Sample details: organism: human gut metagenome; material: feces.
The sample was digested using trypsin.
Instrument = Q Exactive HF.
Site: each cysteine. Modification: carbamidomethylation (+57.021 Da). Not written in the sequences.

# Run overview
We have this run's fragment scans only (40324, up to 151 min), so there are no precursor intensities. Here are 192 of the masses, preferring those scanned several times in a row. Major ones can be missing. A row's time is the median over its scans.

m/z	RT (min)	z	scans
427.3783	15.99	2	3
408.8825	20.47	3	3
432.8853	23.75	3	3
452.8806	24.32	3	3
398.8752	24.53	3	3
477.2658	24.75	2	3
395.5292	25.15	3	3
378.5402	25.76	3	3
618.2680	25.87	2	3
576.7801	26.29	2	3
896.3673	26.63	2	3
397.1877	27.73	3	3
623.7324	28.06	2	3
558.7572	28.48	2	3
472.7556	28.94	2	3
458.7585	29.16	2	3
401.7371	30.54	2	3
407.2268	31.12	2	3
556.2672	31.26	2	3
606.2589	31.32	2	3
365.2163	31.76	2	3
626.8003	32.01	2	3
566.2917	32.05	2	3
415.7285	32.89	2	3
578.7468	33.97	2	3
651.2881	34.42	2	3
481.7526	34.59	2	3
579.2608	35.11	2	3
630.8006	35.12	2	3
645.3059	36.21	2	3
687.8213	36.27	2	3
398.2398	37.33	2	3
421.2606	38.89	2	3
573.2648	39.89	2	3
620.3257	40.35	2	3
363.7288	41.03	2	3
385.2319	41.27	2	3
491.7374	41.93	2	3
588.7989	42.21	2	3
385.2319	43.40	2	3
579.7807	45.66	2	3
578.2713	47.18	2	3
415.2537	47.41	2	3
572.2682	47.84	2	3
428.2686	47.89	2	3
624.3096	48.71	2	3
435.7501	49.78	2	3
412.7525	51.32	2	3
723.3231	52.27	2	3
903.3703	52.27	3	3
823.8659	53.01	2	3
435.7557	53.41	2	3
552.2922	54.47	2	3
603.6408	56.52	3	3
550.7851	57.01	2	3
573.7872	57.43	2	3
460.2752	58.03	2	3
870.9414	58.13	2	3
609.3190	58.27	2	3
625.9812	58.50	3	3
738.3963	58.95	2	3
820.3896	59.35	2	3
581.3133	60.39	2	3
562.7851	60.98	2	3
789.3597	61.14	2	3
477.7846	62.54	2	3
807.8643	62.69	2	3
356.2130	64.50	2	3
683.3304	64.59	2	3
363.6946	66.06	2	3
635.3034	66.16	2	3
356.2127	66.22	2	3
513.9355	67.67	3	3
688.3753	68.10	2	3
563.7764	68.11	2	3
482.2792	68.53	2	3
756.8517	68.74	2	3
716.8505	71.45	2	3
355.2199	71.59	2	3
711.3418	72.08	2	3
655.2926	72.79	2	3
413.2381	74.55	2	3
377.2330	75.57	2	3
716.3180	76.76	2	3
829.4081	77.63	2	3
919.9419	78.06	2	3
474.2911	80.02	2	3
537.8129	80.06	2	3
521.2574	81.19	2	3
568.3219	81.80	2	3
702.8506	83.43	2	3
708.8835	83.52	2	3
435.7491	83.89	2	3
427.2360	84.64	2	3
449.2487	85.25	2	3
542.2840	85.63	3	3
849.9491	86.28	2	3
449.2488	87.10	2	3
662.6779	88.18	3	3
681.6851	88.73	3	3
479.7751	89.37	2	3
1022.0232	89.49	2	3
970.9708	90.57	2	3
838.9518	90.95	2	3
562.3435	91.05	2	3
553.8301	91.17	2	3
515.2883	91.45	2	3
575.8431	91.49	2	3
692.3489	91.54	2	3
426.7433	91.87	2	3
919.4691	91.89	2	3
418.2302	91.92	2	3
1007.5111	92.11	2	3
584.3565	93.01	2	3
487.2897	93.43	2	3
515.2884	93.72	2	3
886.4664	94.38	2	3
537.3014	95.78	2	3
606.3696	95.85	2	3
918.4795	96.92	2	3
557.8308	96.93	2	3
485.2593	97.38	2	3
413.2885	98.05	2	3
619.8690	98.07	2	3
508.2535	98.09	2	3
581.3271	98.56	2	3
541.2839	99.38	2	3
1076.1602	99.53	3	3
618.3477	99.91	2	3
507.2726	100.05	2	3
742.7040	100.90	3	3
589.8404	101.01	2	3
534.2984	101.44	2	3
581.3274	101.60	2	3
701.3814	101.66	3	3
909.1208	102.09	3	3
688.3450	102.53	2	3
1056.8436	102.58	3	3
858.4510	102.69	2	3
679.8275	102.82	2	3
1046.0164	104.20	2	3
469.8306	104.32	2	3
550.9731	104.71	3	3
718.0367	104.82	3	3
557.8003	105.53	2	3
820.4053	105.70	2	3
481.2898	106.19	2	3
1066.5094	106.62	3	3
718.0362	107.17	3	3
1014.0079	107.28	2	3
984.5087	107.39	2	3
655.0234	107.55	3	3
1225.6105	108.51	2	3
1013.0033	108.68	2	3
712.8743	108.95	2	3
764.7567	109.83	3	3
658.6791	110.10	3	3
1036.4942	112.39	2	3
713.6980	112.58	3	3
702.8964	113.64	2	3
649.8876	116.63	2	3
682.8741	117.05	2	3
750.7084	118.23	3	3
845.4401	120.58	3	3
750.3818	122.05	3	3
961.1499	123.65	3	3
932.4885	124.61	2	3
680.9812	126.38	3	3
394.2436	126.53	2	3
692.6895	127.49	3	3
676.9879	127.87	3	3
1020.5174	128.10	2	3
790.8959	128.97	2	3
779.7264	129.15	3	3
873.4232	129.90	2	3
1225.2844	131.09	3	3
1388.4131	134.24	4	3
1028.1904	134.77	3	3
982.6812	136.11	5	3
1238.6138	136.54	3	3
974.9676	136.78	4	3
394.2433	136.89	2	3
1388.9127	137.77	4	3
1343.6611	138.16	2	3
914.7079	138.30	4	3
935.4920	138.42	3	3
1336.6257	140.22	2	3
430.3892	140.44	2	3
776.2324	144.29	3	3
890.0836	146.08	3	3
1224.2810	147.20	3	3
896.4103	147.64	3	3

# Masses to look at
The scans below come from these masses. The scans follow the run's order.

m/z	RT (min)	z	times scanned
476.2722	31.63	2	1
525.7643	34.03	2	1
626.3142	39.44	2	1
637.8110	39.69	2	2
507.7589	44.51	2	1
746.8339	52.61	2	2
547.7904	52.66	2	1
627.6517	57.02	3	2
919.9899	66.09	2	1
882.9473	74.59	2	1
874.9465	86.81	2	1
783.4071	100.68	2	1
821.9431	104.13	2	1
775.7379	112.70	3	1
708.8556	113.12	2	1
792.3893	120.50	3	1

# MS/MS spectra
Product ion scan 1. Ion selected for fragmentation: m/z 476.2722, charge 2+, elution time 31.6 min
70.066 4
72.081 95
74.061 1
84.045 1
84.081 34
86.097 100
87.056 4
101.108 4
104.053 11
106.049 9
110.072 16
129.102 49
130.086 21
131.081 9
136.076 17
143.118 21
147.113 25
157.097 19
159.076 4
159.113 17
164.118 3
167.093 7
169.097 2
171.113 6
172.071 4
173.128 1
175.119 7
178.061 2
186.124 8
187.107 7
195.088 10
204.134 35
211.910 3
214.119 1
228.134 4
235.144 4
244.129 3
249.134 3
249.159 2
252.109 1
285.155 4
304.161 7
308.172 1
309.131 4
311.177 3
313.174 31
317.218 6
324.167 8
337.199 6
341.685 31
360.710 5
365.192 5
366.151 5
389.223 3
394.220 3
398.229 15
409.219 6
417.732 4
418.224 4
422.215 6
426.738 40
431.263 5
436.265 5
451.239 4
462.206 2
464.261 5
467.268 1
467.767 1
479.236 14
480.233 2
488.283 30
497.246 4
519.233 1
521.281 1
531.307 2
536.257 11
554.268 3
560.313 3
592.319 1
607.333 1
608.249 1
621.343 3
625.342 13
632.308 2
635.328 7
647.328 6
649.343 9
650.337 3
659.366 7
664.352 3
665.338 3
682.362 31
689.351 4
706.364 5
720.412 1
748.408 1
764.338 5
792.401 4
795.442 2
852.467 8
Likeliest peptide: VGLGHGNLGK
Confidence: confident, 99%
Peak annotations: 86.097: imm L/I, 72.081: imm V, 129.102: a2, 426.738: y9²⁺, 204.134: y2, 84.081: imm K-NH3, 341.685: y7²⁺, 682.362: y7, 313.174: y6²⁺, 488.283: y5, 147.113: y1, 130.086: y1-NH3, 143.118: int(GL-CO), 157.097: b2, 110.072: imm H, 398.229: y8²⁺, 625.342: y6, 195.088: int(GH), 186.124: y2-H2O, 852.467: y9, 167.093: int(GH-CO), 635.328: b7, 187.107: y2-NH3, 422.215: int(HGNL), 317.218: y3, 171.113: int(GL), 431.263: y4, 436.265: a5, 365.192: int(GLGH), 366.151: int(GHGN), 464.261: b5, 87.056: imm N, 228.134: int(NL), 285.155: int(GNL), 172.071: int(GN), 309.131: int(HGN), 418.224: y9-NH3²⁺, 101.108: imm K, 665.338: y7-NH3, 795.442: y8, 467.767: p-H2O²⁺ iso1, 467.268: p-H2O²⁺, 720.412: a8, 308.172: int(LGH), 748.408: b8, 521.281: b6, 607.333: a7, 252.109: int(GHG)

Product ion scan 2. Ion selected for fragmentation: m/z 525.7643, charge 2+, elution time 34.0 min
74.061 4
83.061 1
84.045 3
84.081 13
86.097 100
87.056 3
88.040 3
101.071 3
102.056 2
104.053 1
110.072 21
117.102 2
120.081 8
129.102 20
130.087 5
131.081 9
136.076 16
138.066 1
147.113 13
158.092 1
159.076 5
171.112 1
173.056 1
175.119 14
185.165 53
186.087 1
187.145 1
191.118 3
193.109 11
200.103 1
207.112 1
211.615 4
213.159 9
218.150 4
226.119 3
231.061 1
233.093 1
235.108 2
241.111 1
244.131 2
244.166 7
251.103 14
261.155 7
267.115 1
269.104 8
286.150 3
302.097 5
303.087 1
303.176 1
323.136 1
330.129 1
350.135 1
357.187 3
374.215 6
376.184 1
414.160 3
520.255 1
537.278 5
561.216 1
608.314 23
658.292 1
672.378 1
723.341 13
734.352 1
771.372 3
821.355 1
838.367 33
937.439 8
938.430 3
Likeliest peptide: IVDDAYAQR
Confidence: confident, 99%
Peak annotations: 86.097: imm L/I, 185.165: a2, 838.367: y7, 608.314: y5, 136.076: imm Y, 175.119: y1, 723.341: y6, 213.159: b2, 937.439: y8, 374.215: y3, 537.278: y4, 302.097: int(DDA), 286.150: y2-NH3, 88.040: imm D, 938.430: y8 iso1, 357.187: y3-NH3, 84.045: imm Q-NH3, 101.071: imm Q, 235.108: int(AY), 330.129: int(VDD), 200.103: int(AQ), 303.176: y2, 207.112: int(AY-CO), 231.061: int(DD), 158.092: y1-NH3, 520.255: y4-NH3, 350.135: int(DAY)

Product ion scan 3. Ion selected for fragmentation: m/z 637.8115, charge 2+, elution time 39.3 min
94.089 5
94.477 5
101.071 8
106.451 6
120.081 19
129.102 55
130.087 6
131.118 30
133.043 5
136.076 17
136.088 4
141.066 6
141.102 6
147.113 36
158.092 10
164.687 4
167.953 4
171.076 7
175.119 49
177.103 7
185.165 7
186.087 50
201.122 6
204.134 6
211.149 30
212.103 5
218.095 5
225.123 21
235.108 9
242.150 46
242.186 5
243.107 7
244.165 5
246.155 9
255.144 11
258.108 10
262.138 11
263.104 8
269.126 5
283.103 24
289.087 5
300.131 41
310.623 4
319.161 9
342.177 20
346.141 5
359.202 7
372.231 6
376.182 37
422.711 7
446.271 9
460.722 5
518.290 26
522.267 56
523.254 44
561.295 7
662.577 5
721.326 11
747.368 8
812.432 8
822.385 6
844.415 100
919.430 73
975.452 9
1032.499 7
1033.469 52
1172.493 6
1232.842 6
Likeliest peptide: LQNPTCDTVAR
Confidence: confident, 99%
Peak annotations: 919.430: y8, 1033.469: y9, 175.119: y1, 242.150: b2, 225.123: b2-NH3, 721.326: y6, 158.092: y1-NH3, 446.271: y4, 246.155: y2, 101.071: imm Q, 561.295: y5, 822.385: y7, 133.043: imm C(cam)
Another precursor seems to contribute: ANNMPNDTIER/2 at m/z 637.79, with 186.087: b2, 300.131: b3, 518.290: y4, 747.368: y6, 844.415: y7, 975.452: y8

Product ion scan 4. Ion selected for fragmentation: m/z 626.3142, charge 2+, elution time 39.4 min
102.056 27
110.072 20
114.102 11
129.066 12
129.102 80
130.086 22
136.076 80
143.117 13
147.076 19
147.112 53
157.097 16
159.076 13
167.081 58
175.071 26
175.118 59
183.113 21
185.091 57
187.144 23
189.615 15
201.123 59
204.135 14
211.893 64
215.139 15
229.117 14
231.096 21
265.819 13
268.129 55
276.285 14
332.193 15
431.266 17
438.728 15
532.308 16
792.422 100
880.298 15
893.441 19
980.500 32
Likeliest peptide: SSPSTPYTVNAK
Confidence: confident, 99%
Peak annotations: 792.422: y7, 129.102: y1-H2O, 136.076: imm Y, 201.123: y2-NH3, 167.081: int(SP-H2O), 185.091: int(SP), 147.112: y1, 980.500: y9, 175.071: b2, 130.086: y1-NH3, 147.076: a2, 431.266: y4, 532.308: y5, 157.097: int(SP-CO), 332.193: y3, 438.728: y8-NH3²⁺

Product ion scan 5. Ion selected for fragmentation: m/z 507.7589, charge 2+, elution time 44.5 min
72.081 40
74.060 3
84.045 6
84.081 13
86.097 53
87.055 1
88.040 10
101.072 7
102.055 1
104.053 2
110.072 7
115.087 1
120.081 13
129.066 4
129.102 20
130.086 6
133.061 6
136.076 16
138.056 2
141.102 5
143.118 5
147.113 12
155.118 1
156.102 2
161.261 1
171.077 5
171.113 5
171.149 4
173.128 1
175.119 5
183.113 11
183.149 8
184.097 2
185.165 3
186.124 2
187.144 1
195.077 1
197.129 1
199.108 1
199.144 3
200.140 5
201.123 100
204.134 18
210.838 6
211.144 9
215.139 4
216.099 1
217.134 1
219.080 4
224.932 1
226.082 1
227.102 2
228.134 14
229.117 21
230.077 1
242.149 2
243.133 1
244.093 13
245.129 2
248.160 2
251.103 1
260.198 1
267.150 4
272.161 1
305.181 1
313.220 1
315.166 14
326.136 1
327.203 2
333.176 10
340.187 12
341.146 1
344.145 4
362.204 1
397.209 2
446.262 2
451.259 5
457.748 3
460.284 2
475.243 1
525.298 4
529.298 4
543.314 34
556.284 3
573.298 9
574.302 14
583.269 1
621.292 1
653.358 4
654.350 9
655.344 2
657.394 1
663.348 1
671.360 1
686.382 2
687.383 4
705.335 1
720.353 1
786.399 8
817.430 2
Likeliest peptide: DLDQPLEGK
Confidence: confident, 99%
Peak annotations: 201.123: a2, 86.097: imm L/I, 543.314: y5, 229.117: b2, 129.102: y1-H2O, 204.134: y2, 315.166: y3-H2O, 84.081: imm K-NH3, 244.093: int(DQ), 340.187: int(PLE), 147.113: y1, 88.040: a1, 333.176: y3, 654.350: y6-NH3, 211.144: int(PL), 183.149: int(PL-CO), 786.399: y7, 101.072: imm Q, 130.086: y1-NH3, 84.045: imm E-H2O, 653.358: y6-H2O, 215.139: int(LE-CO), 344.145: b3, 525.298: y5-H2O, 186.124: y2-H2O, 446.262: y4, 655.344: y6-NH3 iso1, 397.209: int(PLEG), 102.055: imm E, 341.146: int(DQP), 216.099: int(DQ-CO), 243.133: int(LE), 326.136: b3-H2O, 272.161: y5²⁺

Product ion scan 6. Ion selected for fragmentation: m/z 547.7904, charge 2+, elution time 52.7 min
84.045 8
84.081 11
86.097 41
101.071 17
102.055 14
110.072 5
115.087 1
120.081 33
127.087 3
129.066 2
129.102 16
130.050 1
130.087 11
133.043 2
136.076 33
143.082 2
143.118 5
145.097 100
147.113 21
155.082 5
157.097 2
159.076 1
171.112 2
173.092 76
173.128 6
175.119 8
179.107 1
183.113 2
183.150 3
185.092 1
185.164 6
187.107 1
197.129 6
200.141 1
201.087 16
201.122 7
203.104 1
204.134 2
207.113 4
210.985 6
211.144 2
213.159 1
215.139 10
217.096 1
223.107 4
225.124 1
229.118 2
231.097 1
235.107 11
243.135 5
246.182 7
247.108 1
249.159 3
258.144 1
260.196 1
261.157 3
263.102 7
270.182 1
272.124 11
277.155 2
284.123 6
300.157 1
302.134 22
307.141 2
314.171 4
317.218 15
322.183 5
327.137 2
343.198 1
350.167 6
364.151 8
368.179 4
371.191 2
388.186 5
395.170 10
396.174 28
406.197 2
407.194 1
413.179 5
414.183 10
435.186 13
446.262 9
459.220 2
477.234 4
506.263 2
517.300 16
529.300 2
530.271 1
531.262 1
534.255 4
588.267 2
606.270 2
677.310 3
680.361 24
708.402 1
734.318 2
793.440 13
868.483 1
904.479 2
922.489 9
Likeliest peptide: TAELYAEAVK
Confidence: confident, 99%
Peak annotations: 145.097: a2, 173.092: b2, 86.097: imm L/I, 136.076: imm Y, 680.361: y6, 302.134: b3, 147.113: y1, 129.102: y1-H2O, 201.087: int(AE), 517.300: y5, 317.218: y3, 102.055: imm E, 435.186: int(YAEA), 793.440: y7, 84.081: imm K-NH3, 272.124: int(AEA), 235.107: int(YA), 130.087: y1-NH3, 215.139: int(EL-CO), 922.489: y8, 446.262: y4, 84.045: imm E-H2O, 364.151: int(YAE), 246.182: y2, 284.123: b3-H2O, 388.186: int(ELY-H2O), 155.082: b2-H2O, 243.135: int(EL), 143.118: int(AV-CO), 477.234: int(AELY), 207.113: int(YA-CO), 314.171: int(AEL), 249.159: int(LY-CO), 406.197: int(ELY), 277.155: int(LY), 171.112: int(AV), 371.191: int(AEAV), 904.479: y8-H2O, 300.157: int(EAV), 407.194: int(ELY) iso1, 225.124: int(EL-H2O)

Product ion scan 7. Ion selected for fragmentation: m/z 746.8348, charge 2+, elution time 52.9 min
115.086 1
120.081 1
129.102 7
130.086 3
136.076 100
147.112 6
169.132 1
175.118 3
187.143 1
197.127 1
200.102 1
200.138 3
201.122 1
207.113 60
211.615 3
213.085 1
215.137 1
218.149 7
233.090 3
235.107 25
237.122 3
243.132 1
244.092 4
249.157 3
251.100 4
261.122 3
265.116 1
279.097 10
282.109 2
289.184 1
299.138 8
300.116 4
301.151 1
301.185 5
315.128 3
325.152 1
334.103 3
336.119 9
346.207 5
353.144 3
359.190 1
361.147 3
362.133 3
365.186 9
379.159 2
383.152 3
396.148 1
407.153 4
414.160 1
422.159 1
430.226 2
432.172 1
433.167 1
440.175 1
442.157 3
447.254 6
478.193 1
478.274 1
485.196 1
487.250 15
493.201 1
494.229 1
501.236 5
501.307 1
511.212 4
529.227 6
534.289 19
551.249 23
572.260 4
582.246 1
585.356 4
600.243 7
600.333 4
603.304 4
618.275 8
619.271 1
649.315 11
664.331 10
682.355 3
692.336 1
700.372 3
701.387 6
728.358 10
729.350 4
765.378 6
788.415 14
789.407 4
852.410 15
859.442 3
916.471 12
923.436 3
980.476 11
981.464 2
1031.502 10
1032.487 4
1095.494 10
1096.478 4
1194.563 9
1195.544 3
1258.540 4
Likeliest peptide: AYYDGASTIGEM(+15.99)AK
Confidence: confident, 99%
Peak annotations: 136.076: imm Y, 207.113: a2, 235.107: b2, 551.249: y5, 487.250: y5-CH4SO, 852.410: y8, 788.415: y8-CH4SO, 916.471: y10-CH4SO, 980.476: y10, 664.331: y6, 1095.494: y11, 279.097: int(YD), 1031.502: y11-CH4SO, 365.186: y3, 336.119: int(YDG), 1194.563: y12-CH4SO, 218.149: y2, 129.102: y1-H2O, 765.378: y7, 147.112: y1, 701.387: y7-CH4SO, 301.185: y3-CH4SO, 244.092: int(DGA), 251.100: int(YD-CO), 407.153: int(YDGA), 600.333: y6-CH4SO, 789.407: y8-CH4SO iso1, 442.157: int(YYD), 334.103: int(GEM(+15.99)), 130.086: y1-NH3, 200.138: y2-H2O, 859.442: y9-CH4SO, 981.464: y10 iso1, 430.226: y4-CH4SO, 359.190: int(STIG), 215.137: int(TI), 494.229: y4, 187.143: int(TI-CO), 201.122: y2-NH3, 197.127: int(TI-H2O)

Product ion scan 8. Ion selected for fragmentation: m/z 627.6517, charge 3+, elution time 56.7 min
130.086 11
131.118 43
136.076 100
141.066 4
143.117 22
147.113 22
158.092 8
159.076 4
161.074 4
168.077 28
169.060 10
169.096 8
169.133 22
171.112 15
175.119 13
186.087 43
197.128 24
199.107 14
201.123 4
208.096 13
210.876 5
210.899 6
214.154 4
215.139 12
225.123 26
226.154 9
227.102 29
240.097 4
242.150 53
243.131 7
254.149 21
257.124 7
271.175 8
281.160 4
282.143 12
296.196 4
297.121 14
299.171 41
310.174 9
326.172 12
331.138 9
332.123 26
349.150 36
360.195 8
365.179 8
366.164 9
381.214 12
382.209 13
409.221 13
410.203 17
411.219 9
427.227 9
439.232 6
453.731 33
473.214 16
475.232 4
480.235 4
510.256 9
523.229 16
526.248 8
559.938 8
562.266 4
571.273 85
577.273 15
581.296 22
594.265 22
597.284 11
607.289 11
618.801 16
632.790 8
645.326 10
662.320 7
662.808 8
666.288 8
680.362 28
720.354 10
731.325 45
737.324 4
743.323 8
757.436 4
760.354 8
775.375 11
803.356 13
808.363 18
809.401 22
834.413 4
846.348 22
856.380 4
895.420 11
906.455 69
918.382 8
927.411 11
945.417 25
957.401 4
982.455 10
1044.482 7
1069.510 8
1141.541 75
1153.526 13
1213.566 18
Likeliest peptide: unassigned

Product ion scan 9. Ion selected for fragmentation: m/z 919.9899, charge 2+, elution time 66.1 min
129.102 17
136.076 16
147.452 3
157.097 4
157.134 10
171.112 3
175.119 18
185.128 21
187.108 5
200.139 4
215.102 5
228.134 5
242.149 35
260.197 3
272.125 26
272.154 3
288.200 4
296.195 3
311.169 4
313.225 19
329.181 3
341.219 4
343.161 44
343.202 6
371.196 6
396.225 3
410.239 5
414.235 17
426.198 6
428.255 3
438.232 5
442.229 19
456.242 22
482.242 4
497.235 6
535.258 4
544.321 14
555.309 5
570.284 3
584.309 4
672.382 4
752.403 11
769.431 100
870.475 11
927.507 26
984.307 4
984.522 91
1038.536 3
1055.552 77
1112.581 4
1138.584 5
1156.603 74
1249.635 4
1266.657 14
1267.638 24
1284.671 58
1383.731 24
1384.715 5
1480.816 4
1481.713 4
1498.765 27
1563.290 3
Likeliest peptide: IAGVDVQTAGGTPGAGAQIR
Confidence: confident, 99%
Peak annotations: 769.431: y8, 984.522: y11, 1055.552: y12, 1156.603: y13, 1284.671: y14, 343.161: int(DVQ), 242.149: b3, 1498.765: y16, 272.125: int(GVD), 927.507: y10, 1267.638: y14-NH3, 1383.731: y15, 456.242: b5, 185.128: b2, 442.229: int(VDVQ), 313.225: a4, 175.119: y1, 129.102: int(GV-CO), 1266.657: y14-H2O, 544.321: y5, 870.475: y9, 752.403: y8-NH3, 157.134: a2, 371.196: int(GVDV), 1384.715: y15 iso1, 1138.584: y13-H2O, 215.102: int(VD), 438.232: b5-H2O, 228.134: int(VQ), 187.108: int(VD-CO), 555.309: b6, 341.219: b4, 672.382: y7, 157.097: int(GV), 311.169: int(VQT-H2O), 1481.713: y16-NH3, 482.242: int(PGAGAQ), 288.200: y2, 200.139: int(VQ-CO), 329.181: int(VQT), 1038.536: y12-NH3, 428.255: a5, 570.284: y13-NH3²⁺

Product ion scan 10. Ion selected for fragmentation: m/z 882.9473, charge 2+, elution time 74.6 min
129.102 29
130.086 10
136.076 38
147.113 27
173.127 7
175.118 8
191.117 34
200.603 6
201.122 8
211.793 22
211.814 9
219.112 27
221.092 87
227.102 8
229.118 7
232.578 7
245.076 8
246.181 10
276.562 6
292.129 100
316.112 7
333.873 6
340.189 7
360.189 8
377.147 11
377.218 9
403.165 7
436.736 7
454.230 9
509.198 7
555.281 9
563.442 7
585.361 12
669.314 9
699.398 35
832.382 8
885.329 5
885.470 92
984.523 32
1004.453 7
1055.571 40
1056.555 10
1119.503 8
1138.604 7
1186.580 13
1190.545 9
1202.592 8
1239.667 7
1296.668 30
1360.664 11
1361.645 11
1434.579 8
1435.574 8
Likeliest peptide: YGALGTM(+15.99)AVGEGGPELVK
Confidence: confident, 99%
Peak annotations: 292.129: b3, 885.470: y9, 221.092: b2, 1055.571: y11, 136.076: imm Y, 699.398: y7, 1296.668: y14-CH4SO, 129.102: y1-H2O, 147.113: y1, 585.361: y5, 1360.664: y14, 1361.645: y14 iso1, 377.147: int(GTM(+15.99)A), 130.086: y1-NH3, 246.181: y2, 227.102: int(PE), 1239.667: y13-CH4SO, 1138.604: y12-CH4SO, 340.189: int(PEL)

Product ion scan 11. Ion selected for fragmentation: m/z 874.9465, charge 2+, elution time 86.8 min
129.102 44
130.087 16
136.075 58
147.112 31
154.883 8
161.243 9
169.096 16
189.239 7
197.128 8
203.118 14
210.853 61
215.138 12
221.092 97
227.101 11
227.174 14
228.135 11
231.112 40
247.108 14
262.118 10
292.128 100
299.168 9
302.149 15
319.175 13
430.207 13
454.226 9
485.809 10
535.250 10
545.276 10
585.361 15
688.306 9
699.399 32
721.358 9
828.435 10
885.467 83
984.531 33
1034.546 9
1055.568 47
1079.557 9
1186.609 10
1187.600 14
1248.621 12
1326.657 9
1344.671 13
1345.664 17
Relative to scan 10, the neutral mass is about 16.00 Da lighter. Shared peaks include scan 10's b2, b3, y1, y5, y7, y9 and y11. Shifted by that mass: that scan's y14 to 1344.671.
Likeliest peptide: YGALGTMAVGEGGPELVK
Confidence: confident, 99%
Peak annotations: 292.128: b3, 221.092: b2, 885.467: y9, 136.075: imm Y, 1055.568: y11, 129.102: y1-H2O, 984.531: y10, 699.399: y7, 147.112: y1, 1345.664: y14 iso1, 130.087: y1-NH3, 302.149: int(MAV), 585.361: y5, 1187.600: y12 iso1, 1344.671: y14, 228.135: int(AVG), 227.101: int(PE), 1186.609: y12, 828.435: y8, 545.276: b6-H2O, 1326.657: y14-H2O, 299.168: int(GALG)

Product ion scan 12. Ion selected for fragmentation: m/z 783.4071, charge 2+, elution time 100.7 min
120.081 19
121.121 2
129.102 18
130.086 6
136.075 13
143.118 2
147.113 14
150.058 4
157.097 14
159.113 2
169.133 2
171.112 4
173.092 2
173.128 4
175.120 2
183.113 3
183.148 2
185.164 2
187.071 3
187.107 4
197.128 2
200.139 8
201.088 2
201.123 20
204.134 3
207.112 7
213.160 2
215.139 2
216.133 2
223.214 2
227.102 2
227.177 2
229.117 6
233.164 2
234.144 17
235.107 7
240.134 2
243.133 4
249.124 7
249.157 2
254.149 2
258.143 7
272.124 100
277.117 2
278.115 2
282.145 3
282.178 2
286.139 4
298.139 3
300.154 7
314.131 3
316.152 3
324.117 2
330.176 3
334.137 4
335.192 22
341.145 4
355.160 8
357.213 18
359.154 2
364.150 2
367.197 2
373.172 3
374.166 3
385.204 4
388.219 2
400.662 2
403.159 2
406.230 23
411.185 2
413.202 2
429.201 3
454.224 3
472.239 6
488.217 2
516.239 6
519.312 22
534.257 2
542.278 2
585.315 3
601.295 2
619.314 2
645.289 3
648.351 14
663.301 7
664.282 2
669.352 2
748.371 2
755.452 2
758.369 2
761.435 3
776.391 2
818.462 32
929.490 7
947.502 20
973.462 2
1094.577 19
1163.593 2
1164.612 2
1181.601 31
Likeliest peptide: VGDLSFEGLELATSK
Confidence: confident, 99%
Peak annotations: 272.124: b3, 818.462: y8, 1181.601: y11, 406.230: y4, 519.312: y5, 335.192: y3, 947.502: y9, 201.123: int(LS), 1094.577: y10, 120.081: imm F, 357.213: a4, 129.102: a2, 234.144: y2, 648.351: y6, 157.097: b2, 147.113: y1, 249.124: int(FE-CO), 929.490: y9-H2O, 207.112: int(SF-CO), 300.154: int(EGL), 235.107: int(SF), 229.117: int(DL), 130.086: y1-NH3, 472.239: b5, 385.204: b4, 243.133: int(LE), 334.137: int(FEG), 286.139: int(GDL), 173.128: int(LS-CO), 171.112: int(GL), 187.071: int(EG), 183.113: int(LS-H2O), 282.145: int(EGL-H2O), 429.201: int(EGLE), 298.139: int(DLS-H2O), 454.224: b5-H2O, 316.152: int(DLS), 373.172: int(GDLS), 761.435: y7, 1163.593: y11-H2O, 277.117: int(FE), 216.133: y2-H2O, 367.197: b4-H2O, 388.219: y4-H2O, 364.150: int(SFE), 173.092: int(AT), 215.139: int(LE-CO), 601.295: b6-H2O, 619.314: b6, 143.118: int(GL-CO), 1164.612: y11-H2O iso1

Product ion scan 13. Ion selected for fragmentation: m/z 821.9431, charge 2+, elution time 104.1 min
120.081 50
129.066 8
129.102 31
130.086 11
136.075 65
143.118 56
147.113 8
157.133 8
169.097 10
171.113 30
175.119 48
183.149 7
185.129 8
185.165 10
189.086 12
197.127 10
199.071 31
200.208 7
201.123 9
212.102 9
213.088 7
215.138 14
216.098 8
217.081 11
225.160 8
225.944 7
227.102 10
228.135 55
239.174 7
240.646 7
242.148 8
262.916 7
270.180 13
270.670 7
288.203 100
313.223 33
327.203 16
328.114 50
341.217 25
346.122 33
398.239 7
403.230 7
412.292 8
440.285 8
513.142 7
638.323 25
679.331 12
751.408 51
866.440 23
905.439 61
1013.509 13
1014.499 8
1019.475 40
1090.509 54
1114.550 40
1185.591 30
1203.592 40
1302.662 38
Likeliest peptide: GIGIVIANPEFEDIR
Confidence: confident, 99%
Peak annotations: 288.203: y2, 905.439: y7, 143.118: a2, 228.135: b3, 1090.509: y9, 120.081: imm F, 175.119: y1, 1019.475: y8, 1203.592: y10, 1302.662: y11, 313.223: a4, 1185.591: y10-H2O, 171.113: b2, 341.217: b4, 270.180: int(GIV), 679.331: y5, 227.102: int(PE), 212.102: int(NP), 185.129: int(IA), 412.292: a5, 157.133: int(IA-CO), 440.285: b5, 403.230: y3, 398.239: int(VIAN)

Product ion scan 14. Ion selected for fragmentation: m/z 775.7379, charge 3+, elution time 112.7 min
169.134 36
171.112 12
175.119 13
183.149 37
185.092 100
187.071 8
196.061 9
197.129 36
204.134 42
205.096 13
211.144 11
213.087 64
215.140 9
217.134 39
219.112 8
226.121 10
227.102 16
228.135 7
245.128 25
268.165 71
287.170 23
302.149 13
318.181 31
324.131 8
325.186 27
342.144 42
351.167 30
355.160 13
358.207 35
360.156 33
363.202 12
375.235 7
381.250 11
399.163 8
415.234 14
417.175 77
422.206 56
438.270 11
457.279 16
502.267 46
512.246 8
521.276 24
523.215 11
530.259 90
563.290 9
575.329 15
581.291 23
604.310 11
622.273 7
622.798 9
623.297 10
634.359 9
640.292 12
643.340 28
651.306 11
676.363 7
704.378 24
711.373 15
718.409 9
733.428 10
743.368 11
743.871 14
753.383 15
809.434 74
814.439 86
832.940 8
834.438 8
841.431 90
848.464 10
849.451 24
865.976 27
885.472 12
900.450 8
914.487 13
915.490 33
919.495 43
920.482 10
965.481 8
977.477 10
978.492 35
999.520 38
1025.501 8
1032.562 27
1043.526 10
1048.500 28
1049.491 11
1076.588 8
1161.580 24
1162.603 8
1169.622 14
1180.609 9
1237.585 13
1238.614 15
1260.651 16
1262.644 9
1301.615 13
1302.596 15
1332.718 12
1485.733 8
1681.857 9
Likeliest peptide: DPFGLIPVALGHEGTGEIVAM(+15.99)GK as its M+1 isotope
Confidence: confident, 99%
Peak annotations: 185.092: a2, 530.259: b5, 841.431: y17²⁺, 417.175: b4, 809.434: y17-CH4SO²⁺, 268.165: int(PVA), 213.087: b2, 422.206: y4, 502.267: a5, 204.134: y2, 342.144: b3-H2O, 358.207: y4-CH4SO, 978.492: y10, 915.490: y10-CH4SO iso1, 360.156: b3, 318.181: int(FGL), 351.167: y3, 643.340: b6, 521.276: y5, 287.170: y3-CH4SO, 457.279: y5-CH4SO, 575.329: int(PVALGH), 711.373: y15-CH4SO²⁺, 415.234: int(PFGL), 743.871: y15²⁺ iso1, 1301.615: y13, 302.149: int(PFG), 914.487: y10-CH4SO, 381.250: int(GLIP), 651.306: y13²⁺, 743.368: y15²⁺, 438.270: int(PVALG), 1043.526: y11-CH4SO, 623.297: y12²⁺ iso1, 1180.609: y12-CH4SO, 634.359: y6, 1681.857: y17, 622.798: y12²⁺, 1162.603: p²⁺, 1485.733: y15, 324.131: int(GHE), 512.246: b5-H2O, 399.163: b4-H2O

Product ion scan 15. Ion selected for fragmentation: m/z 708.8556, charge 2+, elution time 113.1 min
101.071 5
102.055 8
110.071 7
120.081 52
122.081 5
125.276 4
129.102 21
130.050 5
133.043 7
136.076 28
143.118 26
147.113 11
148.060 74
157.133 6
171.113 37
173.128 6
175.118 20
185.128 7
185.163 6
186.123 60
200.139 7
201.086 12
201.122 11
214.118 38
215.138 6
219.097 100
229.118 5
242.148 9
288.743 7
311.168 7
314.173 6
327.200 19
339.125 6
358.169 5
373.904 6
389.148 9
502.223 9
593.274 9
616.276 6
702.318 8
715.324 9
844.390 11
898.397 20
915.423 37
Likeliest peptide: NVLCEVEAIAVAE
Confidence: confident, 99%
Peak annotations: 219.097: y2, 148.060: y1, 186.123: a2, 214.118: b2, 171.113: int(AV), 915.423: b8, 143.118: int(AV-CO), 898.397: b8-NH3, 327.200: b3, 201.086: y2-H2O, 201.122: int(EV-CO), 844.390: b7, 242.148: int(AVA), 389.148: int(CEV), 102.055: imm E, 185.128: int(AI), 133.043: imm C(cam), 314.173: int(EAI), 616.276: b5, 157.133: int(AI-CO), 130.050: y1-H2O, 229.118: int(EV)

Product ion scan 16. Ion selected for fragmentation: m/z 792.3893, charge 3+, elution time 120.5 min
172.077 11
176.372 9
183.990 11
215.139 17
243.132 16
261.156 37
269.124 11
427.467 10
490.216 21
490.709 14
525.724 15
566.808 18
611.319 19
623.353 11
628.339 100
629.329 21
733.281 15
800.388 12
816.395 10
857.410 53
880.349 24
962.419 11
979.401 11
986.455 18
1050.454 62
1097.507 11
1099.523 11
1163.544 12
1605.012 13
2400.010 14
Likeliest peptide: AAAM(+15.99)EGADFVALILEGGDPNGVNK
Confidence: confident, 99%
Peak annotations: 628.339: y6, 1050.454: b11, 857.410: y9, 261.156: y2, 880.349: b9, 611.319: y6-NH3, 986.455: y10, 215.139: int(LE-CO), 243.132: int(LE), 733.281: b8, 800.388: y8, 1163.544: b12, 1099.523: y11, 269.124: int(PNG)

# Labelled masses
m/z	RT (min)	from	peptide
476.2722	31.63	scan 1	VGLGHGNLGK
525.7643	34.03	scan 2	IVDDAYAQR
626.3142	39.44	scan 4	SSPSTPYTVNAK
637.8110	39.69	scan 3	LQNPTCDTVAR
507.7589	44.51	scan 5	DLDQPLEGK
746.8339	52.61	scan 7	AYYDGASTIGEM(+15.99)AK
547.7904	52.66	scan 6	TAELYAEAVK
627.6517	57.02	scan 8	no label
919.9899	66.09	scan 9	IAGVDVQTAGGTPGAGAQIR
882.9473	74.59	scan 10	YGALGTM(+15.99)AVGEGGPELVK
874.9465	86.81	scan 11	YGALGTMAVGEGGPELVK
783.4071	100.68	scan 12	VGDLSFEGLELATSK
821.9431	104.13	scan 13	GIGIVIANPEFEDIR
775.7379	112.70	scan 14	DPFGLIPVALGHEGTGEIVAM(+15.99)GK as its M+1 isotope
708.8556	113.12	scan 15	NVLCEVEAIAVAE
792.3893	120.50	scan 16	AAAM(+15.99)EGADFVALILEGGDPNGVNK